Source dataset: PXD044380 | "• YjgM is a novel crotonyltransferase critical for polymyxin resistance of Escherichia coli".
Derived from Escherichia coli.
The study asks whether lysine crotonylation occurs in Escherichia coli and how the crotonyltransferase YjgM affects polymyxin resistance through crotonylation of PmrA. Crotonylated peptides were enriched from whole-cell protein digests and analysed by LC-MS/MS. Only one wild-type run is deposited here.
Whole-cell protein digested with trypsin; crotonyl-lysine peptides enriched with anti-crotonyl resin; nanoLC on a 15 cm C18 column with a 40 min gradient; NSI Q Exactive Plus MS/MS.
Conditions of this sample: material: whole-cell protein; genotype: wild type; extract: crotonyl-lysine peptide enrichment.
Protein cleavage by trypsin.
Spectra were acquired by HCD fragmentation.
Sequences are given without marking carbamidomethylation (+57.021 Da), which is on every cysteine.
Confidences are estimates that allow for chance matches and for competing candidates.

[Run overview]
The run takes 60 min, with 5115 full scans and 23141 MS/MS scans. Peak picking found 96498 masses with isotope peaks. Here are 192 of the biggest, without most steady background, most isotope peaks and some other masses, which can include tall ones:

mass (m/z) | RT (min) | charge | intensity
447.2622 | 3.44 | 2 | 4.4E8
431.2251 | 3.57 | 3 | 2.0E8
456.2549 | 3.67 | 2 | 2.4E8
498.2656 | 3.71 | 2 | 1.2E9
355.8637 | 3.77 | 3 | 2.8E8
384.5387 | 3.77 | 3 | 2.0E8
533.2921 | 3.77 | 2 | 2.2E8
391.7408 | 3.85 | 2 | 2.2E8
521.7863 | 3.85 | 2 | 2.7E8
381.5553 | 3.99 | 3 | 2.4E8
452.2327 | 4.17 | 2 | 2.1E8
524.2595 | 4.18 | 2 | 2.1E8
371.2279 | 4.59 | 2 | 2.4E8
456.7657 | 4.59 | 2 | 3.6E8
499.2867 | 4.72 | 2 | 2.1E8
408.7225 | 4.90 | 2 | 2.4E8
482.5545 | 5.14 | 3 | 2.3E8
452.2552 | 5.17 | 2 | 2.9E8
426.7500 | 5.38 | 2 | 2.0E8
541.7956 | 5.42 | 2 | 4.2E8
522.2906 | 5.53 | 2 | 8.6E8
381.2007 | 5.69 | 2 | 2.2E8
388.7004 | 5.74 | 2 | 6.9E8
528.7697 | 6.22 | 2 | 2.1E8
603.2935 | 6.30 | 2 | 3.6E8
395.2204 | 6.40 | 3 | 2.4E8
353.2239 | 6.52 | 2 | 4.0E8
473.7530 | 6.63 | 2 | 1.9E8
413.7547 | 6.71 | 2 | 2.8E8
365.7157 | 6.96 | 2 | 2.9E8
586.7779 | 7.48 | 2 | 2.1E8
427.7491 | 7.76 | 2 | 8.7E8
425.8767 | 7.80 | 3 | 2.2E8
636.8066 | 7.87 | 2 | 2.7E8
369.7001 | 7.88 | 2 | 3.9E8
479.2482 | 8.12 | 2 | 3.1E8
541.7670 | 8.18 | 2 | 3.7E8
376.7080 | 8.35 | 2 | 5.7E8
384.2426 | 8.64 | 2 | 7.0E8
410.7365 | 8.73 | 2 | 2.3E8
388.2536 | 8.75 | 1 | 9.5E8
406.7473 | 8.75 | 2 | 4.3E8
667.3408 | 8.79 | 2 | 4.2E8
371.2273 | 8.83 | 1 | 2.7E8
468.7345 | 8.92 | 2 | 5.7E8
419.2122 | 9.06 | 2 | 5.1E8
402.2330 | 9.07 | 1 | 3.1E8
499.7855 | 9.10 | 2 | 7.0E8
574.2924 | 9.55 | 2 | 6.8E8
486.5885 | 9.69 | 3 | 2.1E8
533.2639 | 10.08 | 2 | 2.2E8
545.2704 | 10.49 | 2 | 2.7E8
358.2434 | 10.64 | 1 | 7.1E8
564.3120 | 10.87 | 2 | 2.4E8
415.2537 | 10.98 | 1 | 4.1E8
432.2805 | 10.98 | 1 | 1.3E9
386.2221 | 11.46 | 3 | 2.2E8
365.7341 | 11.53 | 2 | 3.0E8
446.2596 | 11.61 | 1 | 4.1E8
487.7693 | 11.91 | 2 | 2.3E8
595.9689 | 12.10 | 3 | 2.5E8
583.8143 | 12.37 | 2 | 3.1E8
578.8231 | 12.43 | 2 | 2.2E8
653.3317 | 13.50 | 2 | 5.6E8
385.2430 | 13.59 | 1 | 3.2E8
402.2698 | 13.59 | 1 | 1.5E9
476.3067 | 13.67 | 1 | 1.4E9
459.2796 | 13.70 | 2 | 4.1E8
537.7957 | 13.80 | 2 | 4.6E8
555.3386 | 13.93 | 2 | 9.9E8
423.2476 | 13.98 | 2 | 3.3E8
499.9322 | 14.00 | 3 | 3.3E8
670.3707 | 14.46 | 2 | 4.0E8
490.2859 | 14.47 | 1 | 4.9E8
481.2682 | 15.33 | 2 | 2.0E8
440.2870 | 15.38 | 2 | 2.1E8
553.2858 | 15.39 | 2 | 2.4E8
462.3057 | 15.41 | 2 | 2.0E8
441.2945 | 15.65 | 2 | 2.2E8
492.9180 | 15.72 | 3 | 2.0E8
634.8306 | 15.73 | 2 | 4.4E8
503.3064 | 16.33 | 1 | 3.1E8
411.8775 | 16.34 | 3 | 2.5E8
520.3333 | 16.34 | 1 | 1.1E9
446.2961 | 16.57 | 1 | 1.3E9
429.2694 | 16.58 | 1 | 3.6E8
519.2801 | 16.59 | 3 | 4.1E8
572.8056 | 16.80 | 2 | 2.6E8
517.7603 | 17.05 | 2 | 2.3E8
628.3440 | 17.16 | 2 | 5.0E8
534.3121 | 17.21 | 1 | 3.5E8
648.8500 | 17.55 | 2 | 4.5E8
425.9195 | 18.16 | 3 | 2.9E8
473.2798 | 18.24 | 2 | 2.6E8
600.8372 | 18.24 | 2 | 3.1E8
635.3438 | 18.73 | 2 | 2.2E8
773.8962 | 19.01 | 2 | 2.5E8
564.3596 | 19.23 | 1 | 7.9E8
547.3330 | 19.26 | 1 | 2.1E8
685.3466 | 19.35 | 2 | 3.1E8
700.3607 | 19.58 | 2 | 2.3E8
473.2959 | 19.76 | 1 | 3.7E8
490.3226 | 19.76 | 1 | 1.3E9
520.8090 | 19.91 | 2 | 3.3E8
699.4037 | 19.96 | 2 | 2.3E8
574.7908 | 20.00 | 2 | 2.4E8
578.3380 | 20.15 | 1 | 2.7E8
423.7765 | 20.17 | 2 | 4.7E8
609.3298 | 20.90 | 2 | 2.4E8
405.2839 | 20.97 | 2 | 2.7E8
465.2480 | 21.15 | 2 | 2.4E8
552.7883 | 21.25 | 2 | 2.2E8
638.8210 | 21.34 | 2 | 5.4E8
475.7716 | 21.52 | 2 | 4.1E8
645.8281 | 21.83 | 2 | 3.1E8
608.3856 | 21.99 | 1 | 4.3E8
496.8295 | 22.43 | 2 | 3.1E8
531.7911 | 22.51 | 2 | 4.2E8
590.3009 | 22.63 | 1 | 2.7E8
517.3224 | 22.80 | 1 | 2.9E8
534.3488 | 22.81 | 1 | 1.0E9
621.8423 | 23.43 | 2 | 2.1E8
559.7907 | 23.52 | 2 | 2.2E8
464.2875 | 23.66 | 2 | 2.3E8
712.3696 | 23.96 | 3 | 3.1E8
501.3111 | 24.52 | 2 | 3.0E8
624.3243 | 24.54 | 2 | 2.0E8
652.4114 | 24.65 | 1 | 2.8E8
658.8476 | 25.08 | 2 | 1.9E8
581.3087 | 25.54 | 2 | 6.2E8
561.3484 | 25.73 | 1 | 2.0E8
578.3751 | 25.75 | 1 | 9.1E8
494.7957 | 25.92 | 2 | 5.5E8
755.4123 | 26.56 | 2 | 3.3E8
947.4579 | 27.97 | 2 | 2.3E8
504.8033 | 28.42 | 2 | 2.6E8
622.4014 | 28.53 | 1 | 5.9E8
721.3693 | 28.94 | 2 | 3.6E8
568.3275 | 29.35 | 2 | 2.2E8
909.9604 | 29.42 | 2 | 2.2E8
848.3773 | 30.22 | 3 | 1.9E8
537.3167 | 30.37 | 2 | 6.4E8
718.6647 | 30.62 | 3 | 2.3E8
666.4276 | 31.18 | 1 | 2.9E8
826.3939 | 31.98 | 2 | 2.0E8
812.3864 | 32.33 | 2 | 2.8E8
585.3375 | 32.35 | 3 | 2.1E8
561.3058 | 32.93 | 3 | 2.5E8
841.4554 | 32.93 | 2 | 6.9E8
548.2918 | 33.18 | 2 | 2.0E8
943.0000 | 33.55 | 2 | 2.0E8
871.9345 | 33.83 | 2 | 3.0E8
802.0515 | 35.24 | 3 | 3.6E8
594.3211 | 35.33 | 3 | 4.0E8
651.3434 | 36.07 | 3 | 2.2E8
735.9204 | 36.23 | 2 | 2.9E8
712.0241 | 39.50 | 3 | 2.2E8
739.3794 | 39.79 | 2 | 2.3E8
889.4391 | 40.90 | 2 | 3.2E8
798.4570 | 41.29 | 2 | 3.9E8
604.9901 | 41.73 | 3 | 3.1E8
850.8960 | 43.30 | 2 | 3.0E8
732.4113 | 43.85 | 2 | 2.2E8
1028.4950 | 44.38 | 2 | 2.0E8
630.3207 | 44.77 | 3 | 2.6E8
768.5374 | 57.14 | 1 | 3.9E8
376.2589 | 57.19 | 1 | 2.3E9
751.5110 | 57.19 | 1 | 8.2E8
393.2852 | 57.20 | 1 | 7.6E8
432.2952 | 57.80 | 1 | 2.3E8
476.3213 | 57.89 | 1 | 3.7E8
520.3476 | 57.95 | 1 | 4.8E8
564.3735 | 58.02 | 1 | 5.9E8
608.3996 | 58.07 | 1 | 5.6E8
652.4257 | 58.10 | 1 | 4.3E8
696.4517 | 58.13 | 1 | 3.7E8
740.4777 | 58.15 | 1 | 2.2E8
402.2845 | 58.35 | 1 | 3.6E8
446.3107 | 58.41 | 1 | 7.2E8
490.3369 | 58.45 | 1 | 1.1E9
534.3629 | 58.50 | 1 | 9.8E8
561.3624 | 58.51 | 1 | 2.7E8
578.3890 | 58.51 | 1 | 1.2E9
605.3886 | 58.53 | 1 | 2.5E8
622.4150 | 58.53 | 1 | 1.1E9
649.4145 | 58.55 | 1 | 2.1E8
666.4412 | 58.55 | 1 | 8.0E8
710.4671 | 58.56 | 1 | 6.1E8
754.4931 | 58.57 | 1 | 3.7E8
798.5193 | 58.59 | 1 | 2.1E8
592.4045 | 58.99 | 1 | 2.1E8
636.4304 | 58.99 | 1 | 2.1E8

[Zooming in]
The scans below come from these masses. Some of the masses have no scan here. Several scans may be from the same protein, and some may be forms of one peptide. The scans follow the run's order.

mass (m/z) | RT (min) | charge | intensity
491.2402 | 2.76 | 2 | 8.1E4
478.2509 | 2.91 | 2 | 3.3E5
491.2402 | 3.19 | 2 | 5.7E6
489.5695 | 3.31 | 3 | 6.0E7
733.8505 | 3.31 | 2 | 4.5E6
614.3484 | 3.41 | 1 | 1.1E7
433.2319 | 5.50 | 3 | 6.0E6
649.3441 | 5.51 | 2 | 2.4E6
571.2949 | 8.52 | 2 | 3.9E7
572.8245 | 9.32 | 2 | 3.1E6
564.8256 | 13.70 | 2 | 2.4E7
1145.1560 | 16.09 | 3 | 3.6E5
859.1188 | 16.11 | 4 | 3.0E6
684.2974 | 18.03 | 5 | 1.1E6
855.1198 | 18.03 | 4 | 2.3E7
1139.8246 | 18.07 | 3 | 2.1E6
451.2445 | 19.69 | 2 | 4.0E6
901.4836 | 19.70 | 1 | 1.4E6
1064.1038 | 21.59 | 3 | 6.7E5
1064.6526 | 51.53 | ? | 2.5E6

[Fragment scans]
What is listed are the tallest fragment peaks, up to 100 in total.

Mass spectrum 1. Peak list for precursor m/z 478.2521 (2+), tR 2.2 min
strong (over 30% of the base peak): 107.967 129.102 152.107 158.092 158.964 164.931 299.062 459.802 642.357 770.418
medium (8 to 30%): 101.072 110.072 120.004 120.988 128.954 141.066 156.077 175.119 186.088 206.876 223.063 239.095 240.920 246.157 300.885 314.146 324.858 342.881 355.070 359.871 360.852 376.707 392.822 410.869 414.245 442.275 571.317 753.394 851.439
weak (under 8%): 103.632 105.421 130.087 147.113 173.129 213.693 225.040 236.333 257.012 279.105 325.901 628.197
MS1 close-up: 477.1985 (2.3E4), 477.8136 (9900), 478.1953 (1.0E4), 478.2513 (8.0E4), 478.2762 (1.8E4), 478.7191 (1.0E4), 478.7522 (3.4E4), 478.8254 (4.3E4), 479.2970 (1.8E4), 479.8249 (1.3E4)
Assigned peaks:
| m/z | ion |
|---|---|
| 175.119 | y1 |
| 246.157 | y2 |
| 442.275 | y3 |
| 571.317 | y4 |
| 642.357 | y5 |
| 770.418 | y6 |
| 186.088 | b2 |
| 314.146 | b3 |
| 753.394 | y6-17 |
| 376.707 | y6-18^2 |
| 158.092 | a2 |
| 101.072 | immonium Q |
Likeliest peptide: NAQAEK(cr)AR
Match confidence: confident
From: Translation initiation factor IF-2 (infB, P0A706)

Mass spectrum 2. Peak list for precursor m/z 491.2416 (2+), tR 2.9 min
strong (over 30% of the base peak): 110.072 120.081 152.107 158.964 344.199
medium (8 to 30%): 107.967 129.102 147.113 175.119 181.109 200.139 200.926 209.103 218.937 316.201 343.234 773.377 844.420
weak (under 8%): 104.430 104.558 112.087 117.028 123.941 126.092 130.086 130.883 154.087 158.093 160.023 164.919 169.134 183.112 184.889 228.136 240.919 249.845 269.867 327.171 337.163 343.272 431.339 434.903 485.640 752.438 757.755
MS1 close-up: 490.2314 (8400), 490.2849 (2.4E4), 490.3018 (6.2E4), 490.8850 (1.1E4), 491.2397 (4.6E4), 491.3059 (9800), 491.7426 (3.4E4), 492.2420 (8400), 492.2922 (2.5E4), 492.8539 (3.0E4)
Assigned peaks:
| m/z | ion |
|---|---|
| 175.119 | y1 |
| 773.377 | y6 |
| 844.420 | y7 |
| 209.103 | b2 |
| 158.093 | y1-17 |
| 181.109 | a2 |
| 110.072 | immonium H |
| 112.087 | immonium R-17 |
Likeliest peptide: HAESK(cr)ADR
Match confidence: probable
From: Translation initiation factor IF-2 (infB, P0A706)

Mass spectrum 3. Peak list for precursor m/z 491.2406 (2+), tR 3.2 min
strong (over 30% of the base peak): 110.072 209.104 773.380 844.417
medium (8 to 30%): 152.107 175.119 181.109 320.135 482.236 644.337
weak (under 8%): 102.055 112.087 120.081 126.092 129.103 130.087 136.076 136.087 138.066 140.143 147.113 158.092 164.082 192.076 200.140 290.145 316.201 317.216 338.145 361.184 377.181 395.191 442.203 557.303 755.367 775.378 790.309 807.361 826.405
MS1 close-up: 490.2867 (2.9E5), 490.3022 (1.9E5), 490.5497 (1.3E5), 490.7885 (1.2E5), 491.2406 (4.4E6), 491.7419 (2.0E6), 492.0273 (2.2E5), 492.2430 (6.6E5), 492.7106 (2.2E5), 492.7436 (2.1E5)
Same precursor as scan 2 and at about the same time. Recurring here: that scan's b2, y1, y6 and y7.
Assigned peaks:
| m/z | ion |
|---|---|
| 175.119 | y1 |
| 290.145 | y2 |
| 361.184 | y3 |
| 557.303 | y4 |
| 644.337 | y5 |
| 773.380 | y6 |
| 844.417 | y7 |
| 209.104 | b2 |
| 338.145 | b3 |
| 807.361 | b7 |
| 158.092 | y1-17 |
| 755.367 | y6-18 |
| 826.405 | y7-18 |
| 320.135 | b3-18 |
| 181.109 | a2 |
| 482.236 | precursor-18^2 |
| 102.055 | immonium E |
| 110.072 | immonium H |
| 112.087 | immonium R-17 |
Likeliest peptide: HAESK(cr)ADR
Match confidence: confident
From: Translation initiation factor IF-2 (infB, P0A706)

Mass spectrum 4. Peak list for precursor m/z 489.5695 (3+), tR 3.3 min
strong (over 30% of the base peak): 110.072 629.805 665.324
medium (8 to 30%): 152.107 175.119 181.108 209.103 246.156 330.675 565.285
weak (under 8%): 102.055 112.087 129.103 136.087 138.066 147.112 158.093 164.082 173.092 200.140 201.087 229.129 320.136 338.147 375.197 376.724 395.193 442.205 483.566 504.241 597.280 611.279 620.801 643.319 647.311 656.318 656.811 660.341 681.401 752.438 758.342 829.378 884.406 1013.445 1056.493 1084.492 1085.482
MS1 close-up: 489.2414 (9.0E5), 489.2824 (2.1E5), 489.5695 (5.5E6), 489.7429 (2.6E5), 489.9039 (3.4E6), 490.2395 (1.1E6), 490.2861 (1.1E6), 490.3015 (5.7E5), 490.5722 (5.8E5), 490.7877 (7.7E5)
Relative to scan 3, this peptide measures about 485.22 Da heavier. The peaks in common include scan 3's b2, b3 and y1.
Assigned peaks:
| m/z | ion |
|---|---|
| 175.119 | y1 |
| 246.156 | y2 |
| 375.197 | y3 |
| 504.241 | y4 |
| 660.341 | y5 |
| 330.675 | y5^2 |
| 565.285 | y9^2 |
| 629.805 | y10^2 |
| 665.324 | y11^2 |
| 209.103 | b2 |
| 338.147 | b3 |
| 611.279 | b10^2 |
| 158.093 | y1-17 |
| 229.129 | y2-17 |
| 643.319 | y5-17 |
| 758.342 | y6-17 |
| 829.378 | y7-17 |
| 620.801 | y10-18^2 |
| 656.318 | y11-18^2 |
| 656.811 | y11-17^2 |
| 320.136 | b3-18 |
| 181.108 | a2 |
| 483.566 | precursor-18^3 |
| 173.092 | int(AE-28) |
| 201.087 | int(AE) |
| 102.055 | immonium E |
| 110.072 | immonium H |
| 112.087 | immonium R-17 |
Likeliest peptide: HAESK(cr)ADREEAR
Match confidence: confident
From: Translation initiation factor IF-2 (infB, P0A706)

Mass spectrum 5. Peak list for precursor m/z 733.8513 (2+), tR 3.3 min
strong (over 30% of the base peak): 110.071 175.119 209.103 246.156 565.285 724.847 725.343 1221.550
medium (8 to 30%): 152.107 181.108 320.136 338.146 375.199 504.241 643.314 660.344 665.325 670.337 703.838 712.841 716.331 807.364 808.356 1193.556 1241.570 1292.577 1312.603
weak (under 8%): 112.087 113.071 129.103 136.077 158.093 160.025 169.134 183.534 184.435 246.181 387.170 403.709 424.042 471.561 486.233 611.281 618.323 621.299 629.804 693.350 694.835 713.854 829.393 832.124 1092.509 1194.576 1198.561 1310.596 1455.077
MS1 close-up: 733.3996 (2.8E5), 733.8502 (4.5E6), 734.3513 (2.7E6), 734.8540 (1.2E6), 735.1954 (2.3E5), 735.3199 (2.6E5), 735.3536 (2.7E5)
The same neutral mass as scan 4, at another charge and at about the same time. The peaks in common include scan 4's y1, y2, y3, y4, y5, y9^2, y10^2 and y11^2.
Assigned peaks:
| m/z | ion |
|---|---|
| 175.119 | y1 |
| 246.156 | y2 |
| 375.199 | y3 |
| 504.241 | y4 |
| 660.344 | y5 |
| 565.285 | y9^2 |
| 629.804 | y10^2 |
| 665.325 | y11^2 |
| 209.103 | b2 |
| 338.146 | b3 |
| 621.299 | b5 |
| 807.364 | b7 |
| 1092.509 | b9 |
| 1221.550 | b10 |
| 611.281 | b10^2 |
| 1292.577 | b11 |
| 158.093 | y1-17 |
| 486.233 | y4-18 |
| 643.314 | y5-17 |
| 1241.570 | y10-17 |
| 1312.603 | y11-17 |
| 320.136 | b3-18 |
| 181.108 | a2 |
| 1193.556 | a10 |
| 724.847 | precursor-18^2 |
| 725.343 | precursor-17^2 |
| 110.071 | immonium H |
| 112.087 | immonium R-17 |
Likeliest peptide: HAESK(cr)ADREEAR
Match confidence: confident
From: Translation initiation factor IF-2 (infB, P0A706)

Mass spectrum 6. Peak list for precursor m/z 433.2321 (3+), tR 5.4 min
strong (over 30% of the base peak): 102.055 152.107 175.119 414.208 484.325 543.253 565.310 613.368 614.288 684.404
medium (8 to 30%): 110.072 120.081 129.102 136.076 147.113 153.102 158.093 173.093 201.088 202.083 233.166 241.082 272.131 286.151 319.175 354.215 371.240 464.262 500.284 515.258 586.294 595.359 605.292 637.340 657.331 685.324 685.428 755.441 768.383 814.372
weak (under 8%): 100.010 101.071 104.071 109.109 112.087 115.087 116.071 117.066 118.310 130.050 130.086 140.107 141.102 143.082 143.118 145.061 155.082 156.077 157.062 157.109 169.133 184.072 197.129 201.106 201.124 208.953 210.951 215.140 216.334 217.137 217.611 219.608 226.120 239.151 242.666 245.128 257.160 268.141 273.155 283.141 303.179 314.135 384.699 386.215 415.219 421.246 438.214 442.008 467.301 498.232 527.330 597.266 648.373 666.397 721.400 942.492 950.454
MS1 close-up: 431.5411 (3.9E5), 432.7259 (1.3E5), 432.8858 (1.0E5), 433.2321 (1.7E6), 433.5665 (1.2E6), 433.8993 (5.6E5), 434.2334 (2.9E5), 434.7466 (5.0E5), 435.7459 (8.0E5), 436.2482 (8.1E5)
Assigned peaks:
| m/z | ion |
|---|---|
| 175.119 | y1 |
| 371.240 | y2 |
| 484.325 | y3 |
| 242.666 | y3^2 |
| 613.368 | y4 |
| 684.404 | y5 |
| 755.441 | y6 |
| 286.151 | b2 |
| 414.208 | b3 |
| 543.253 | b4 |
| 272.131 | b4^2 |
| 614.288 | b5 |
| 685.324 | b6 |
| 814.372 | b7 |
| 157.109 | y1-18 |
| 158.093 | y1-17 |
| 354.215 | y2-17 |
| 467.301 | y3-17 |
| 595.359 | y4-18 |
| 666.397 | y5-18 |
| 268.141 | b2-18 |
| 597.266 | b5-17 |
| 386.215 | a3 |
| 515.258 | a4 |
| 586.294 | a5 |
| 657.331 | a6 |
| 115.087 | int(AA-28) |
| 143.082 | int(AA) |
| 173.093 | int(EA-28) |
| 201.088 | int(EA) |
| 101.071 | immonium Q |
| 102.055 | immonium E |
| 112.087 | immonium R-17 |
Likeliest peptide: REQEAAELK(cr)R
Match confidence: confident
From: Translation initiation factor IF-2 (infB, P0A706)

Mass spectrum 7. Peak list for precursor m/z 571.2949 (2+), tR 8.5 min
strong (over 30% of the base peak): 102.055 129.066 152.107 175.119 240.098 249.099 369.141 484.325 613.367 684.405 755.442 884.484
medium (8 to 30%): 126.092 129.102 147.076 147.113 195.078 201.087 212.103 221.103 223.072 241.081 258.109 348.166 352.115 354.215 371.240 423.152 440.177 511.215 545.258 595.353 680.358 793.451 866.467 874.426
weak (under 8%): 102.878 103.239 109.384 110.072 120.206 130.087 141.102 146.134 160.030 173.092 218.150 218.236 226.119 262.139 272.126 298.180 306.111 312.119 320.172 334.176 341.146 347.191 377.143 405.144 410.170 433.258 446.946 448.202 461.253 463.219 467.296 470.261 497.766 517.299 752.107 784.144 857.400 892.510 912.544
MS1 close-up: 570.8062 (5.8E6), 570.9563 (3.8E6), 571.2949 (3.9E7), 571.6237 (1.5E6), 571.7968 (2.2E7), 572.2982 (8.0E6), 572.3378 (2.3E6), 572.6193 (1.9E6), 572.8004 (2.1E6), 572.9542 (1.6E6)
Relative to scan 6, the neutral mass is about 156.10 Da lighter. Shared peaks include scan 6's y1, y2, y3, y4, y5 and y6. Shifted by that mass: scan 6's b3 to 258.109 (b2 here).
Assigned peaks:
| m/z | ion |
|---|---|
| 175.119 | y1 |
| 371.240 | y2 |
| 484.325 | y3 |
| 613.367 | y4 |
| 684.405 | y5 |
| 755.442 | y6 |
| 884.484 | y7 |
| 258.109 | b2 |
| 354.215 | y2-17 |
| 467.296 | y3-17 |
| 595.353 | y4-18 |
| 298.180 | y4-18^2 |
| 866.467 | y7-18 |
| 497.766 | y8-18^2 |
| 240.098 | b2-18 |
| 241.081 | b2-17 |
| 369.141 | b3-18 |
| 440.177 | b4-18 |
| 511.215 | b5-18 |
| 102.055 | a1 |
| 173.092 | int(EA-28) |
| 201.087 | int(EA) |
| 272.126 | int(EAA) |
Likeliest peptide: EQEAAELK(cr)R
Match confidence: confident
From: Translation initiation factor IF-2 (infB, P0A706)

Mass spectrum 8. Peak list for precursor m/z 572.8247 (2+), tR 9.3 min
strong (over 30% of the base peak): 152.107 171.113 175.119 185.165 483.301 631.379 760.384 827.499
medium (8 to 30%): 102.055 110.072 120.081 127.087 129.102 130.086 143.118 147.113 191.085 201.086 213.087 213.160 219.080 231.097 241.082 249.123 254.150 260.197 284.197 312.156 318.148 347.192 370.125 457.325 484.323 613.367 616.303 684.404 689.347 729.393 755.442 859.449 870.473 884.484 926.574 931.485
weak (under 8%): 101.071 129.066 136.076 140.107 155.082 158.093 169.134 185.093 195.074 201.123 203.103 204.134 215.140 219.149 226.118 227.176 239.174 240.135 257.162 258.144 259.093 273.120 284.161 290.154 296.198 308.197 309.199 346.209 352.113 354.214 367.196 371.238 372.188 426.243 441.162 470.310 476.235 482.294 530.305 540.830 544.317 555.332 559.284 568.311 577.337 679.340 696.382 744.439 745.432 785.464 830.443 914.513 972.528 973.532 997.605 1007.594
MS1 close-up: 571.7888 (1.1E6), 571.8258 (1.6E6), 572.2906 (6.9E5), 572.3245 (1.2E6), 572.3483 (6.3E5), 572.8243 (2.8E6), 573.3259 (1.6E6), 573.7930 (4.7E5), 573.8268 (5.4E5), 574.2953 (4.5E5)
Assigned peaks:
| m/z | ion |
|---|---|
| 147.113 | y1 |
| 260.197 | y2 |
| 631.379 | y6 |
| 827.499 | y7 |
| 926.574 | y8 |
| 997.605 | y9 |
| 219.080 | b2 |
| 318.148 | b3 |
| 129.102 | y1-18 |
| 130.086 | y1-17 |
| 613.367 | y6-18 |
| 155.082 | b2-64 |
| 254.150 | b3-64 |
| 191.085 | a2 |
| 290.154 | a3 |
| 101.071 | immonium Q |
Likeliest peptide: M(ox)AVK(cr)GSQVIK
Match confidence: confident
From: Translation initiation factor IF-2 (infB, P0A706)

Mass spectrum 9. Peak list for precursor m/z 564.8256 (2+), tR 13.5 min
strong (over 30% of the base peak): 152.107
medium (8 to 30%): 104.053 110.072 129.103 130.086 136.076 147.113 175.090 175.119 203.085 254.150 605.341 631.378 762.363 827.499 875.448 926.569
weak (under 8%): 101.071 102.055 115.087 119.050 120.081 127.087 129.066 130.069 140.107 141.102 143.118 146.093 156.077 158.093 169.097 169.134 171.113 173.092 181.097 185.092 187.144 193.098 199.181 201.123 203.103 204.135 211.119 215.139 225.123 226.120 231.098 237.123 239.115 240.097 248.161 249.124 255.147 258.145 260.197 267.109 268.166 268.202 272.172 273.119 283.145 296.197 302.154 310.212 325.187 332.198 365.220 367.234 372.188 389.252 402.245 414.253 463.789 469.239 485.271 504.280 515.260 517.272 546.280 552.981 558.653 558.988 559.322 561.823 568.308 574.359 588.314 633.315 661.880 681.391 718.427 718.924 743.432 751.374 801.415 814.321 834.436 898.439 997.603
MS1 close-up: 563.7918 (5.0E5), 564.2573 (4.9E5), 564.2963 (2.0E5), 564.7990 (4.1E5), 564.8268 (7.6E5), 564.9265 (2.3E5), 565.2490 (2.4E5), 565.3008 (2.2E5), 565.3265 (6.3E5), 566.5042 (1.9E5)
Relative to scan 8, this peptide measures about 16.00 Da lighter. Recurring here: scan 8's y1, y2, y6, y7, y8 and y9. Shifted by that mass: scan 8's b2 to 203.085, b3 to 302.154.
Assigned peaks:
| m/z | ion |
|---|---|
| 147.113 | y1 |
| 260.197 | y2 |
| 574.359 | y5 |
| 631.378 | y6 |
| 827.499 | y7 |
| 414.253 | y7^2 |
| 926.569 | y8 |
| 463.789 | y8^2 |
| 997.603 | y9 |
| 203.085 | b2 |
| 302.154 | b3 |
| 129.103 | y1-18 |
| 130.086 | y1-17 |
| 175.090 | a2 |
| 273.119 | int(GSQ) |
| 367.234 | int(AVK(cr)) |
| 372.188 | int(GSQV) |
| 469.239 | int(K(cr)GSQ) |
| 101.071 | immonium Q |
| 104.053 | immonium M |
Likeliest peptide: MAVK(cr)GSQVIK
Match confidence: confident
From: Translation initiation factor IF-2 (infB, P0A706)

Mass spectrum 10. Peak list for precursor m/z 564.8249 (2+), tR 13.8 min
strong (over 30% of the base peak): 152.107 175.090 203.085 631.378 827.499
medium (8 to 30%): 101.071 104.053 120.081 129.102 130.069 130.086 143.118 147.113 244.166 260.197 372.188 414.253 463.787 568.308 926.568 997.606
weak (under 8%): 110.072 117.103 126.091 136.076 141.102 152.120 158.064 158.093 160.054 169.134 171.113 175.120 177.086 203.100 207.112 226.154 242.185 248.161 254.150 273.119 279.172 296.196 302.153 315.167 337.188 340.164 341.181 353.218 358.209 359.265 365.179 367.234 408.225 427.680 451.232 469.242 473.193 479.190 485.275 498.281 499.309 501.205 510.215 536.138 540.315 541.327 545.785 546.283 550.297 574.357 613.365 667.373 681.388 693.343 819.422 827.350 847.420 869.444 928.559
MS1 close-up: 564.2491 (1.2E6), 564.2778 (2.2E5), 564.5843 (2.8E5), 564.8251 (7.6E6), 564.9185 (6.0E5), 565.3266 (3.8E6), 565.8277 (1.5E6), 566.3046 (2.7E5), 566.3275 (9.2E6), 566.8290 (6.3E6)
The same precursor as scan 9 and at about the same time. Recurring here: scan 9's y2, y5, y6, y7, y7^2, y8, y8^2 and y9.
Assigned peaks:
| m/z | ion |
|---|---|
| 147.113 | y1 |
| 260.197 | y2 |
| 359.265 | y3 |
| 574.357 | y5 |
| 631.378 | y6 |
| 827.499 | y7 |
| 414.253 | y7^2 |
| 926.568 | y8 |
| 463.787 | y8^2 |
| 997.606 | y9 |
| 499.309 | y9^2 |
| 203.085 | b2 |
| 302.153 | b3 |
| 129.102 | y1-18 |
| 130.086 | y1-17 |
| 242.185 | y2-18 |
| 613.365 | y6-18 |
| 175.090 | a2 |
| 143.118 | int(AV-28) |
| 171.113 | int(AV) |
| 226.154 | int(K(cr)G-28) |
| 254.150 | int(K(cr)G) |
| 273.119 | int(GSQ) |
| 296.196 | int(VK(cr)) |
| 315.167 | int(SQV) |
| 341.181 | int(K(cr)GS) |
| 353.218 | int(VK(cr)G) |
| 367.234 | int(AVK(cr)) |
| 372.188 | int(GSQV) |
| 469.242 | int(K(cr)GSQ) |
| 101.071 | immonium Q |
| 104.053 | immonium M |
Likeliest peptide: MAVK(cr)GSQVIK
Match confidence: confident
From: Translation initiation factor IF-2 (infB, P0A706)

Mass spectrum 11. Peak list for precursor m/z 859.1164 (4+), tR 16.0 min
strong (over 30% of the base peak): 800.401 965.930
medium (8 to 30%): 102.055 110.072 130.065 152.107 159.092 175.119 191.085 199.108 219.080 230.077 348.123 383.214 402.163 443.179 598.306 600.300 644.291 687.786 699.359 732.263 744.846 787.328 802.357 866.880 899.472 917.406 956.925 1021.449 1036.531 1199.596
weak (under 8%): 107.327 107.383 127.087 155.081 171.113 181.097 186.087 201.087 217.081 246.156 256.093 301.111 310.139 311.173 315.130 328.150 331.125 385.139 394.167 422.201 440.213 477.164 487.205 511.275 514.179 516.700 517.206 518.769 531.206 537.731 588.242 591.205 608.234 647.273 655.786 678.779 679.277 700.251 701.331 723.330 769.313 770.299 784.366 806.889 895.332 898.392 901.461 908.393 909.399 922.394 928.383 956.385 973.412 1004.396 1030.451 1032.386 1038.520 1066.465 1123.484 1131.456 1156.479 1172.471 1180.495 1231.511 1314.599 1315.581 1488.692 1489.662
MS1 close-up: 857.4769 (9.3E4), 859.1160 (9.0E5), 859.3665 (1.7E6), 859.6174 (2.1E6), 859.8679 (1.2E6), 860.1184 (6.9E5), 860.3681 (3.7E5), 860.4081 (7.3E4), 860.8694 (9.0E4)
Assigned peaks:
| m/z | ion |
|---|---|
| 175.119 | y1 |
| 246.156 | y2 |
| 383.214 | y3 |
| 511.275 | y4 |
| 598.306 | y5 |
| 699.359 | y6 |
| 800.401 | y7 |
| 899.472 | y8 |
| 1036.531 | y9 |
| 518.769 | y9^2 |
| 1199.596 | y10 |
| 600.300 | y10^2 |
| 701.331 | y12^2 |
| 1488.692 | y13 |
| 744.846 | y13^2 |
| 802.357 | y14^2 |
| 866.880 | y15^2 |
| 917.406 | y16^2 |
| 965.930 | y17^2 |
| 644.291 | y17^3 |
| 1030.451 | y18^2 |
| 1180.495 | y21^2 |
| 219.080 | b2 |
| 348.123 | b3 |
| 477.164 | b4 |
| 591.205 | b5 |
| 787.328 | b6 |
| 394.167 | b6^2 |
| 973.412 | b7 |
| 487.205 | b7^2 |
| 537.731 | b8^2 |
| 687.786 | b11^2 |
| 908.393 | y16-18^2 |
| 956.925 | y17-18^2 |
| 1021.449 | y18-18^2 |
| 155.081 | b2-64 |
| 723.330 | b6-64 |
| 769.313 | b6-18 |
| 770.299 | b6-17 |
| 956.385 | b7-17 |
| 678.779 | b11-18^2 |
| 679.277 | b11-17^2 |
| 191.085 | a2 |
| 171.113 | int(PT-28) |
| 181.097 | int(PT-18) |
| 186.087 | int(NA) |
| 199.108 | int(PT) |
| 201.087 | int(AE) |
| 217.081 | int(TD) |
| 230.077 | int(DN) |
| 310.139 | int(EPT-18) |
| 311.173 | int(NK(cr)) |
| 315.130 | int(NAE) |
| 328.150 | int(EPT) |
| 331.125 | int(TDN) |
| 402.163 | int(TDNA) |
| 422.201 | int(ENK(cr)-18) |
| 440.213 | int(ENK(cr)) |
| 443.179 | int(PTED) |
| 517.206 | int(WTDN) |
| 102.055 | immonium E |
| 110.072 | immonium H |
| 159.092 | immonium W |
Likeliest peptide: M(ox)AEENK(cr)WTDNAEPTEDSSDYHVTTSQHAR
Match confidence: confident
From: Translation initiation factor IF-2 (infB, P0A706)

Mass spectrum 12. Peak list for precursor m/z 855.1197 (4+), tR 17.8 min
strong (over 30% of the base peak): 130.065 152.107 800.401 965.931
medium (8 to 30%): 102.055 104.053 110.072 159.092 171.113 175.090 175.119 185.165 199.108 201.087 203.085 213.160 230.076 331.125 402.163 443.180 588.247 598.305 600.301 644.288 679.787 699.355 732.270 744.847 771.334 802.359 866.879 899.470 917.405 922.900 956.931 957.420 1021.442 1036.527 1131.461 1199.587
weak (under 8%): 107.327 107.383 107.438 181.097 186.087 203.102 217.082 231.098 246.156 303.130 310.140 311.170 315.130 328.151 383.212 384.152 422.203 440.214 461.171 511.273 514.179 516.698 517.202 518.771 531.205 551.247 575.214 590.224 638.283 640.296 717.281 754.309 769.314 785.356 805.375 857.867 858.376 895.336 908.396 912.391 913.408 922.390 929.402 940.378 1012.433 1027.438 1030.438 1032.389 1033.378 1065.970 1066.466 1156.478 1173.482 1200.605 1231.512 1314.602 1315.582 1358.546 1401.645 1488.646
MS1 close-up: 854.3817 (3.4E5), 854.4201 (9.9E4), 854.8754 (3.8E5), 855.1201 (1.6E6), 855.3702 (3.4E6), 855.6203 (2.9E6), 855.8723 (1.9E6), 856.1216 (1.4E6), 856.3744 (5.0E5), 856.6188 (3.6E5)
Relative to scan 11, this peptide measures about 15.99 Da lighter. Recurring here: that scan's y10^2, y13^2, y14^2, y15^2, y16^2, y17^2, y17^3 and y18^2. Shifted by that mass, divided by the ion's charge: scan 11's b4 to 461.171, b5 to 575.214, b6 to 771.334, b7 to 957.420, b11^2 to 679.787.
Assigned peaks:
| m/z | ion |
|---|---|
| 175.119 | y1 |
| 246.156 | y2 |
| 383.212 | y3 |
| 511.273 | y4 |
| 598.305 | y5 |
| 699.355 | y6 |
| 800.401 | y7 |
| 899.470 | y8 |
| 1036.527 | y9 |
| 518.771 | y9^2 |
| 1199.587 | y10 |
| 600.301 | y10^2 |
| 1401.645 | y12 |
| 744.847 | y13^2 |
| 802.359 | y14^2 |
| 866.879 | y15^2 |
| 917.405 | y16^2 |
| 965.931 | y17^2 |
| 644.288 | y17^3 |
| 1030.438 | y18^2 |
| 1065.970 | y19^2 |
| 203.085 | b2 |
| 461.171 | b4 |
| 575.214 | b5 |
| 771.334 | b6 |
| 957.420 | b7 |
| 1173.482 | b9 |
| 679.787 | b11^2 |
| 1012.433 | b26^3 |
| 857.867 | y15-18^2 |
| 858.376 | y15-17^2 |
| 908.396 | y16-18^2 |
| 956.931 | y17-18^2 |
| 1021.442 | y18-18^2 |
| 754.309 | b6-17 |
| 940.378 | b7-17 |
| 175.090 | a2 |
| 171.113 | int(PT-28) |
| 181.097 | int(PT-18) |
| 186.087 | int(NA) |
| 199.108 | int(PT) |
| 201.087 | int(AE) |
| 203.102 | int(TT) |
| 217.082 | int(TD) |
| 230.076 | int(DN) |
| 231.098 | int(TE) |
| 310.140 | int(EPT-18) |
| 311.170 | int(NK(cr)) |
| 315.130 | int(NAE) |
| 328.151 | int(EPT) |
| 331.125 | int(TDN) |
| 402.163 | int(TDNA) |
| 422.203 | int(ENK(cr)-18) |
| 440.214 | int(ENK(cr)) |
| 443.180 | int(PTED) |
| 517.202 | int(WTDN) |
| 102.055 | immonium E |
| 104.053 | immonium M |
| 110.072 | immonium H |
| 159.092 | immonium W |
| 1066.466 | y19^2+i |
Likeliest peptide: MAEENK(cr)WTDNAEPTEDSSDYHVTTSQHAR
Match confidence: confident
From: Translation initiation factor IF-2 (infB, P0A706)

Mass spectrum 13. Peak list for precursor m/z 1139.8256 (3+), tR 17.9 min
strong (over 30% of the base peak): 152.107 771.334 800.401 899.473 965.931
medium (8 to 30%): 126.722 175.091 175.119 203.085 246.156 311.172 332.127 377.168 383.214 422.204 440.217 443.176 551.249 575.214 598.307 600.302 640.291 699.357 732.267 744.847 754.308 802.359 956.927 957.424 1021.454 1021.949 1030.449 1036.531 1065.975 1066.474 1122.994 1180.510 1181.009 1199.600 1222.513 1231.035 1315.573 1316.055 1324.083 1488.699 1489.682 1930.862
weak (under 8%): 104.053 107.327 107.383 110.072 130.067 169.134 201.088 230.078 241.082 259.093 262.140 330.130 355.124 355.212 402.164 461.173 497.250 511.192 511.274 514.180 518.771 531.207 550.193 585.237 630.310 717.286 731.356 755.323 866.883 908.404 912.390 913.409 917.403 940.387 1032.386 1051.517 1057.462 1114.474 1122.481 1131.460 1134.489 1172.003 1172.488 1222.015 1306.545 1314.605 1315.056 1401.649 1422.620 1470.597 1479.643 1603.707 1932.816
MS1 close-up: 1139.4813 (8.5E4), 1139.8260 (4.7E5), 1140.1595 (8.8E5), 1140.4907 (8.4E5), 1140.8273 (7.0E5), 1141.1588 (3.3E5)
The same neutral mass as scan 12, at another charge and at about the same time. Shared peaks include that scan's y12, y13^2, y14^2, y15^2, y16^2, y17^2, y18^2 and y19^2.
Assigned peaks:
| m/z | ion |
|---|---|
| 175.119 | y1 |
| 246.156 | y2 |
| 383.214 | y3 |
| 511.274 | y4 |
| 598.307 | y5 |
| 699.357 | y6 |
| 800.401 | y7 |
| 899.473 | y8 |
| 1036.531 | y9 |
| 518.771 | y9^2 |
| 1199.600 | y10 |
| 600.302 | y10^2 |
| 1314.605 | y11 |
| 1401.649 | y12 |
| 1488.699 | y13 |
| 744.847 | y13^2 |
| 1603.707 | y14 |
| 802.359 | y14^2 |
| 866.883 | y15^2 |
| 917.403 | y16^2 |
| 1930.862 | y17 |
| 965.931 | y17^2 |
| 1030.449 | y18^2 |
| 1065.975 | y19^2 |
| 1122.994 | y20^2 |
| 1180.510 | y21^2 |
| 1231.035 | y22^2 |
| 1324.083 | y23^2 |
| 203.085 | b2 |
| 332.127 | b3 |
| 461.173 | b4 |
| 575.214 | b5 |
| 771.334 | b6 |
| 957.424 | b7 |
| 908.404 | y16-18^2 |
| 956.927 | y17-18^2 |
| 1021.454 | y18-18^2 |
| 1021.949 | y18-17^2 |
| 1057.462 | y19-17^2 |
| 1114.474 | y20-17^2 |
| 1172.003 | y21-17^2 |
| 1222.015 | y22-18^2 |
| 1222.513 | y22-17^2 |
| 1315.056 | y23-18^2 |
| 1315.573 | y23-17^2 |
| 754.308 | b6-17 |
| 377.168 | b6-18^2 |
| 940.387 | b7-17 |
| 1470.597 | b12-17 |
| 175.091 | a2 |
| 201.088 | int(AE) |
| 230.078 | int(DN) |
| 241.082 | int(EE-18) |
| 259.093 | int(EE) |
| 311.172 | int(NK(cr)) |
| 330.130 | int(AEE) |
| 402.164 | int(TDNA) |
| 422.204 | int(ENK(cr)-18) |
| 440.217 | int(ENK(cr)) |
| 443.176 | int(PTED) |
| 497.250 | int(NK(cr)W) |
| 104.053 | immonium M |
| 110.072 | immonium H |
| 1066.474 | y19^2+i |
| 1181.009 | y21^2+i |
Likeliest peptide: MAEENK(cr)WTDNAEPTEDSSDYHVTTSQHAR
Match confidence: confident
From: Translation initiation factor IF-2 (infB, P0A706)

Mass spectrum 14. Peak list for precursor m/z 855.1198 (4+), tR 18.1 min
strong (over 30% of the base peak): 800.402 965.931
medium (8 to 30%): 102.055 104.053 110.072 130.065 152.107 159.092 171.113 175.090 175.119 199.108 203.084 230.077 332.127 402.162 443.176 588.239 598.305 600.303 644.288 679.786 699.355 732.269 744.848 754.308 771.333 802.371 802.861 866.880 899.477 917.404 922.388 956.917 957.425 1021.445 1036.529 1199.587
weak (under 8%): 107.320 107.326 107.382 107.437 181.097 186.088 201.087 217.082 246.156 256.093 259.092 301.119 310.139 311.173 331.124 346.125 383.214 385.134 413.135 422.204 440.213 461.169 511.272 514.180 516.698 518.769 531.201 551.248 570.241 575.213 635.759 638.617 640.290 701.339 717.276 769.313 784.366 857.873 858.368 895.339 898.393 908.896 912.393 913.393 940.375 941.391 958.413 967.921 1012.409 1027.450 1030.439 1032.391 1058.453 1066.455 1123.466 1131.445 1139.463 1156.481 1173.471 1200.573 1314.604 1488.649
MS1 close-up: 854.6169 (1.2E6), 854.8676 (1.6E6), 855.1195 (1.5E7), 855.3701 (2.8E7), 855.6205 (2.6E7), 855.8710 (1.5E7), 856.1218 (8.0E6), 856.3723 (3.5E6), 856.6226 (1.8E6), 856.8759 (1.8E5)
Same precursor as scan 12 and at about the same time. Recurring here: scan 12's y10^2, y13^2, y14^2, y15^2, y16^2, y17^2, y17^3 and y18^2.
Assigned peaks:
| m/z | ion |
|---|---|
| 175.119 | y1 |
| 246.156 | y2 |
| 383.214 | y3 |
| 511.272 | y4 |
| 598.305 | y5 |
| 699.355 | y6 |
| 800.402 | y7 |
| 899.477 | y8 |
| 1036.529 | y9 |
| 518.769 | y9^2 |
| 1199.587 | y10 |
| 600.303 | y10^2 |
| 1314.604 | y11 |
| 701.339 | y12^2 |
| 744.848 | y13^2 |
| 802.371 | y14^2 |
| 866.880 | y15^2 |
| 917.404 | y16^2 |
| 965.931 | y17^2 |
| 644.288 | y17^3 |
| 1030.439 | y18^2 |
| 203.084 | b2 |
| 332.127 | b3 |
| 461.169 | b4 |
| 575.213 | b5 |
| 771.333 | b6 |
| 957.425 | b7 |
| 1058.453 | b8 |
| 1173.471 | b9 |
| 679.786 | b11^2 |
| 1012.409 | b26^3 |
| 857.873 | y15-18^2 |
| 858.368 | y15-17^2 |
| 908.896 | y16-17^2 |
| 956.917 | y17-18^2 |
| 1021.445 | y18-18^2 |
| 754.308 | b6-17 |
| 940.375 | b7-17 |
| 635.759 | b10-17^2 |
| 175.090 | a2 |
| 171.113 | int(PT-28) |
| 181.097 | int(PT-18) |
| 186.088 | int(NA) |
| 199.108 | int(PT) |
| 201.087 | int(AE) |
| 217.082 | int(TD) |
| 230.077 | int(DN) |
| 259.092 | int(EE) |
| 311.173 | int(NK(cr)) |
| 331.124 | int(TDN) |
| 346.125 | int(TED) |
| 402.162 | int(TDNA) |
| 422.204 | int(ENK(cr)-18) |
| 440.213 | int(ENK(cr)) |
| 443.176 | int(PTED) |
| 102.055 | immonium E |
| 104.053 | immonium M |
| 110.072 | immonium H |
| 159.092 | immonium W |
Likeliest peptide: MAEENK(cr)WTDNAEPTEDSSDYHVTTSQHAR
Match confidence: confident
From: Translation initiation factor IF-2 (infB, P0A706)

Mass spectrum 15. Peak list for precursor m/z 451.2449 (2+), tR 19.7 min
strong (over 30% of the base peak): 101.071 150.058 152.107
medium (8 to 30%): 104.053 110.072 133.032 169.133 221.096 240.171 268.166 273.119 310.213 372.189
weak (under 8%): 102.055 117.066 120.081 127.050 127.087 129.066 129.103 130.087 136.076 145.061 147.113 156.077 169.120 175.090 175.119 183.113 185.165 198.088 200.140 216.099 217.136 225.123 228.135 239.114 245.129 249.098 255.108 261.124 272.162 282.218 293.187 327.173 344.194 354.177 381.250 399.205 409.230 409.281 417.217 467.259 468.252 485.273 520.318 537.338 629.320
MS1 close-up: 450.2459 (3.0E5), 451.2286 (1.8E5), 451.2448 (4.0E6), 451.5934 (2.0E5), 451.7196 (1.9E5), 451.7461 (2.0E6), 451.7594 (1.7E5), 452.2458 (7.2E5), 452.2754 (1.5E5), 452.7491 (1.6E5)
Assigned peaks:
| m/z | ion |
|---|---|
| 150.058 | y1 |
| 221.096 | y2 |
| 417.217 | y3 |
| 145.061 | b2 |
| 273.119 | b3 |
| 372.189 | b4 |
| 485.273 | b5 |
| 399.205 | y3-18 |
| 127.050 | b2-18 |
| 255.108 | b3-18 |
| 354.177 | b4-18 |
| 467.259 | b5-18 |
| 117.066 | a2 |
| 344.194 | a4 |
| 381.250 | int(IK(cr)A) |
| 409.281 | int(VIK(cr)) |
| 537.338 | int(QVIK(cr)) |
| 101.071 | immonium Q |
| 104.053 | immonium M |
Likeliest peptide: GSQVIK(cr)AM
Match confidence: probable
From: Translation initiation factor IF-2 (infB, P0A706)

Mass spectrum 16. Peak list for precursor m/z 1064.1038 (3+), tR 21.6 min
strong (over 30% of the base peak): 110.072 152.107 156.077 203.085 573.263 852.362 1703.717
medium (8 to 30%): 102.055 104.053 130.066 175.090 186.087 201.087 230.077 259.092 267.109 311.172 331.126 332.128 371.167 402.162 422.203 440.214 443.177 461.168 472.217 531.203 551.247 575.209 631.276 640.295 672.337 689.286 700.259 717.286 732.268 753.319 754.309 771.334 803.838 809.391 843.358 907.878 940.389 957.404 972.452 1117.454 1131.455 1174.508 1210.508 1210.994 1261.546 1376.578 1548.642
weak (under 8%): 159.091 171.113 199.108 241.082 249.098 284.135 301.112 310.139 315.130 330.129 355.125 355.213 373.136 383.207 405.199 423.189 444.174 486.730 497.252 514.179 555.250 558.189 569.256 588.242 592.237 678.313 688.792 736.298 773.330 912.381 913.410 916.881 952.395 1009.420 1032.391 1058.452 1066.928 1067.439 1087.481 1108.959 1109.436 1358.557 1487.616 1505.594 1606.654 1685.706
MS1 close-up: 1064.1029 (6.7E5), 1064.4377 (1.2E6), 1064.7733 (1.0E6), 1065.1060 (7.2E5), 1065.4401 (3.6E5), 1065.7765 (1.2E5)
Against scan 12, the neutral mass is about 227.16 Da lighter. The peaks in common include scan 12's b2, b4, b5, b6 and b7. Moved by the same mass, divided by the ion's charge: that scan's y9^2 to 405.199 (y7^2 here), y10^2 to 486.730 (y8^2 here), y12 to 1174.508 (y10 here), y13^2 to 631.276 (y11^2 here), y14^2 to 688.792 (y12^2 here).
Assigned peaks:
| m/z | ion |
|---|---|
| 156.077 | y1 |
| 284.135 | y2 |
| 371.167 | y3 |
| 186.087 | y3^2 |
| 472.217 | y4 |
| 573.263 | y5 |
| 672.337 | y6 |
| 809.391 | y7 |
| 405.199 | y7^2 |
| 972.452 | y8 |
| 486.730 | y8^2 |
| 1087.481 | y9 |
| 1174.508 | y10 |
| 1261.546 | y11 |
| 631.276 | y11^2 |
| 1376.578 | y12 |
| 688.792 | y12^2 |
| 1505.594 | y13 |
| 753.319 | y13^2 |
| 1606.654 | y14 |
| 803.838 | y14^2 |
| 1703.717 | y15 |
| 852.362 | y15^2 |
| 916.881 | y16^2 |
| 952.395 | y17^2 |
| 1009.420 | y18^2 |
| 1066.928 | y19^2 |
| 1117.454 | y20^2 |
| 1210.508 | y21^2 |
| 203.085 | b2 |
| 332.128 | b3 |
| 461.168 | b4 |
| 575.209 | b5 |
| 771.334 | b6 |
| 957.404 | b7 |
| 1058.452 | b8 |
| 1358.557 | b11 |
| 1487.616 | b12 |
| 1685.706 | b14 |
| 843.358 | b14^2 |
| 907.878 | b15^2 |
| 267.109 | y2-17 |
| 555.250 | y5-18 |
| 1108.959 | y20-17^2 |
| 558.189 | b5-17 |
| 754.309 | b6-17 |
| 940.389 | b7-17 |
| 175.090 | a2 |
| 171.113 | int(PT-28) |
| 199.108 | int(PT) |
| 201.087 | int(AE) |
| 230.077 | int(DN) |
| 241.082 | int(EE-18) |
| 259.092 | int(EE) |
| 301.112 | int(DNA) |
| 311.172 | int(NK(cr)) |
| 315.130 | int(NAE) |
| 330.129 | int(AEE) |
| 331.126 | int(TDN) |
| 355.125 | int(EEN-18) |
| 355.213 | int(K(cr)W-28) |
| 373.136 | int(EEN) |
| 383.207 | int(K(cr)W) |
| 402.162 | int(TDNA) |
| 422.203 | int(ENK(cr)-18) |
| 440.214 | int(ENK(cr)) |
| 443.177 | int(PTED) |
| 444.174 | int(AEEN) |
| 497.252 | int(NK(cr)W) |
| 569.256 | int(EENK(cr)) |
| 102.055 | immonium E |
| 104.053 | immonium M |
| 110.072 | immonium H |
| 159.091 | immonium W |
| 1067.439 | y19^2+i |
Likeliest peptide: MAEENK(cr)WTDNAEPTEDSSDYHVTTSQH
Match confidence: probable
From: Translation initiation factor IF-2 (infB, P0A706)

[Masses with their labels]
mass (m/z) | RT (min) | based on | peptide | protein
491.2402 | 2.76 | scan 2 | HAESK(cr)ADR | infB
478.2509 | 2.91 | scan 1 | NAQAEK(cr)AR | infB
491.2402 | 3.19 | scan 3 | HAESK(cr)ADR | infB
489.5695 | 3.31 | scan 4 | HAESK(cr)ADREEAR | infB
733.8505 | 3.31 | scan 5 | HAESK(cr)ADREEAR | infB
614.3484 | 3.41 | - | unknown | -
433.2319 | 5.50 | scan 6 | REQEAAELK(cr)R | infB
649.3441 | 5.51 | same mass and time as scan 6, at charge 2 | REQEAAELK(cr)R | infB
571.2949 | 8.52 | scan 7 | EQEAAELK(cr)R | infB
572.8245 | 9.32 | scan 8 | M(ox)AVK(cr)GSQVIK | infB
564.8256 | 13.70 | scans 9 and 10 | MAVK(cr)GSQVIK | infB
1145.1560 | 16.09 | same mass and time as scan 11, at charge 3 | M(ox)AEENK(cr)WTDNAEPTEDSSDYHVTTSQHAR | infB
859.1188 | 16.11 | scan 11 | M(ox)AEENK(cr)WTDNAEPTEDSSDYHVTTSQHAR | infB
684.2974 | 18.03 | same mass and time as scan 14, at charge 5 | MAEENK(cr)WTDNAEPTEDSSDYHVTTSQHAR | infB
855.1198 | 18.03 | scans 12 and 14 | MAEENK(cr)WTDNAEPTEDSSDYHVTTSQHAR | infB
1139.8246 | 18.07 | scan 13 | MAEENK(cr)WTDNAEPTEDSSDYHVTTSQHAR | infB
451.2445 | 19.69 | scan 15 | GSQVIK(cr)AM | infB
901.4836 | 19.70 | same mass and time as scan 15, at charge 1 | GSQVIK(cr)AM | infB
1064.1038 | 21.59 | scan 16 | MAEENK(cr)WTDNAEPTEDSSDYHVTTSQH | infB
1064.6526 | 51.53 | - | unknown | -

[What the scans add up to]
- Scans 1, 2, 3, 4, 5, 6, 7, 8, 9, 10, 11, 12, 13, 14, 15 and 16: 9 peptides of Translation initiation factor IF-2 (infB, P0A706). These scans cover residues 168-185, 209-237, 268-279 and 325-336 of its 890 residues.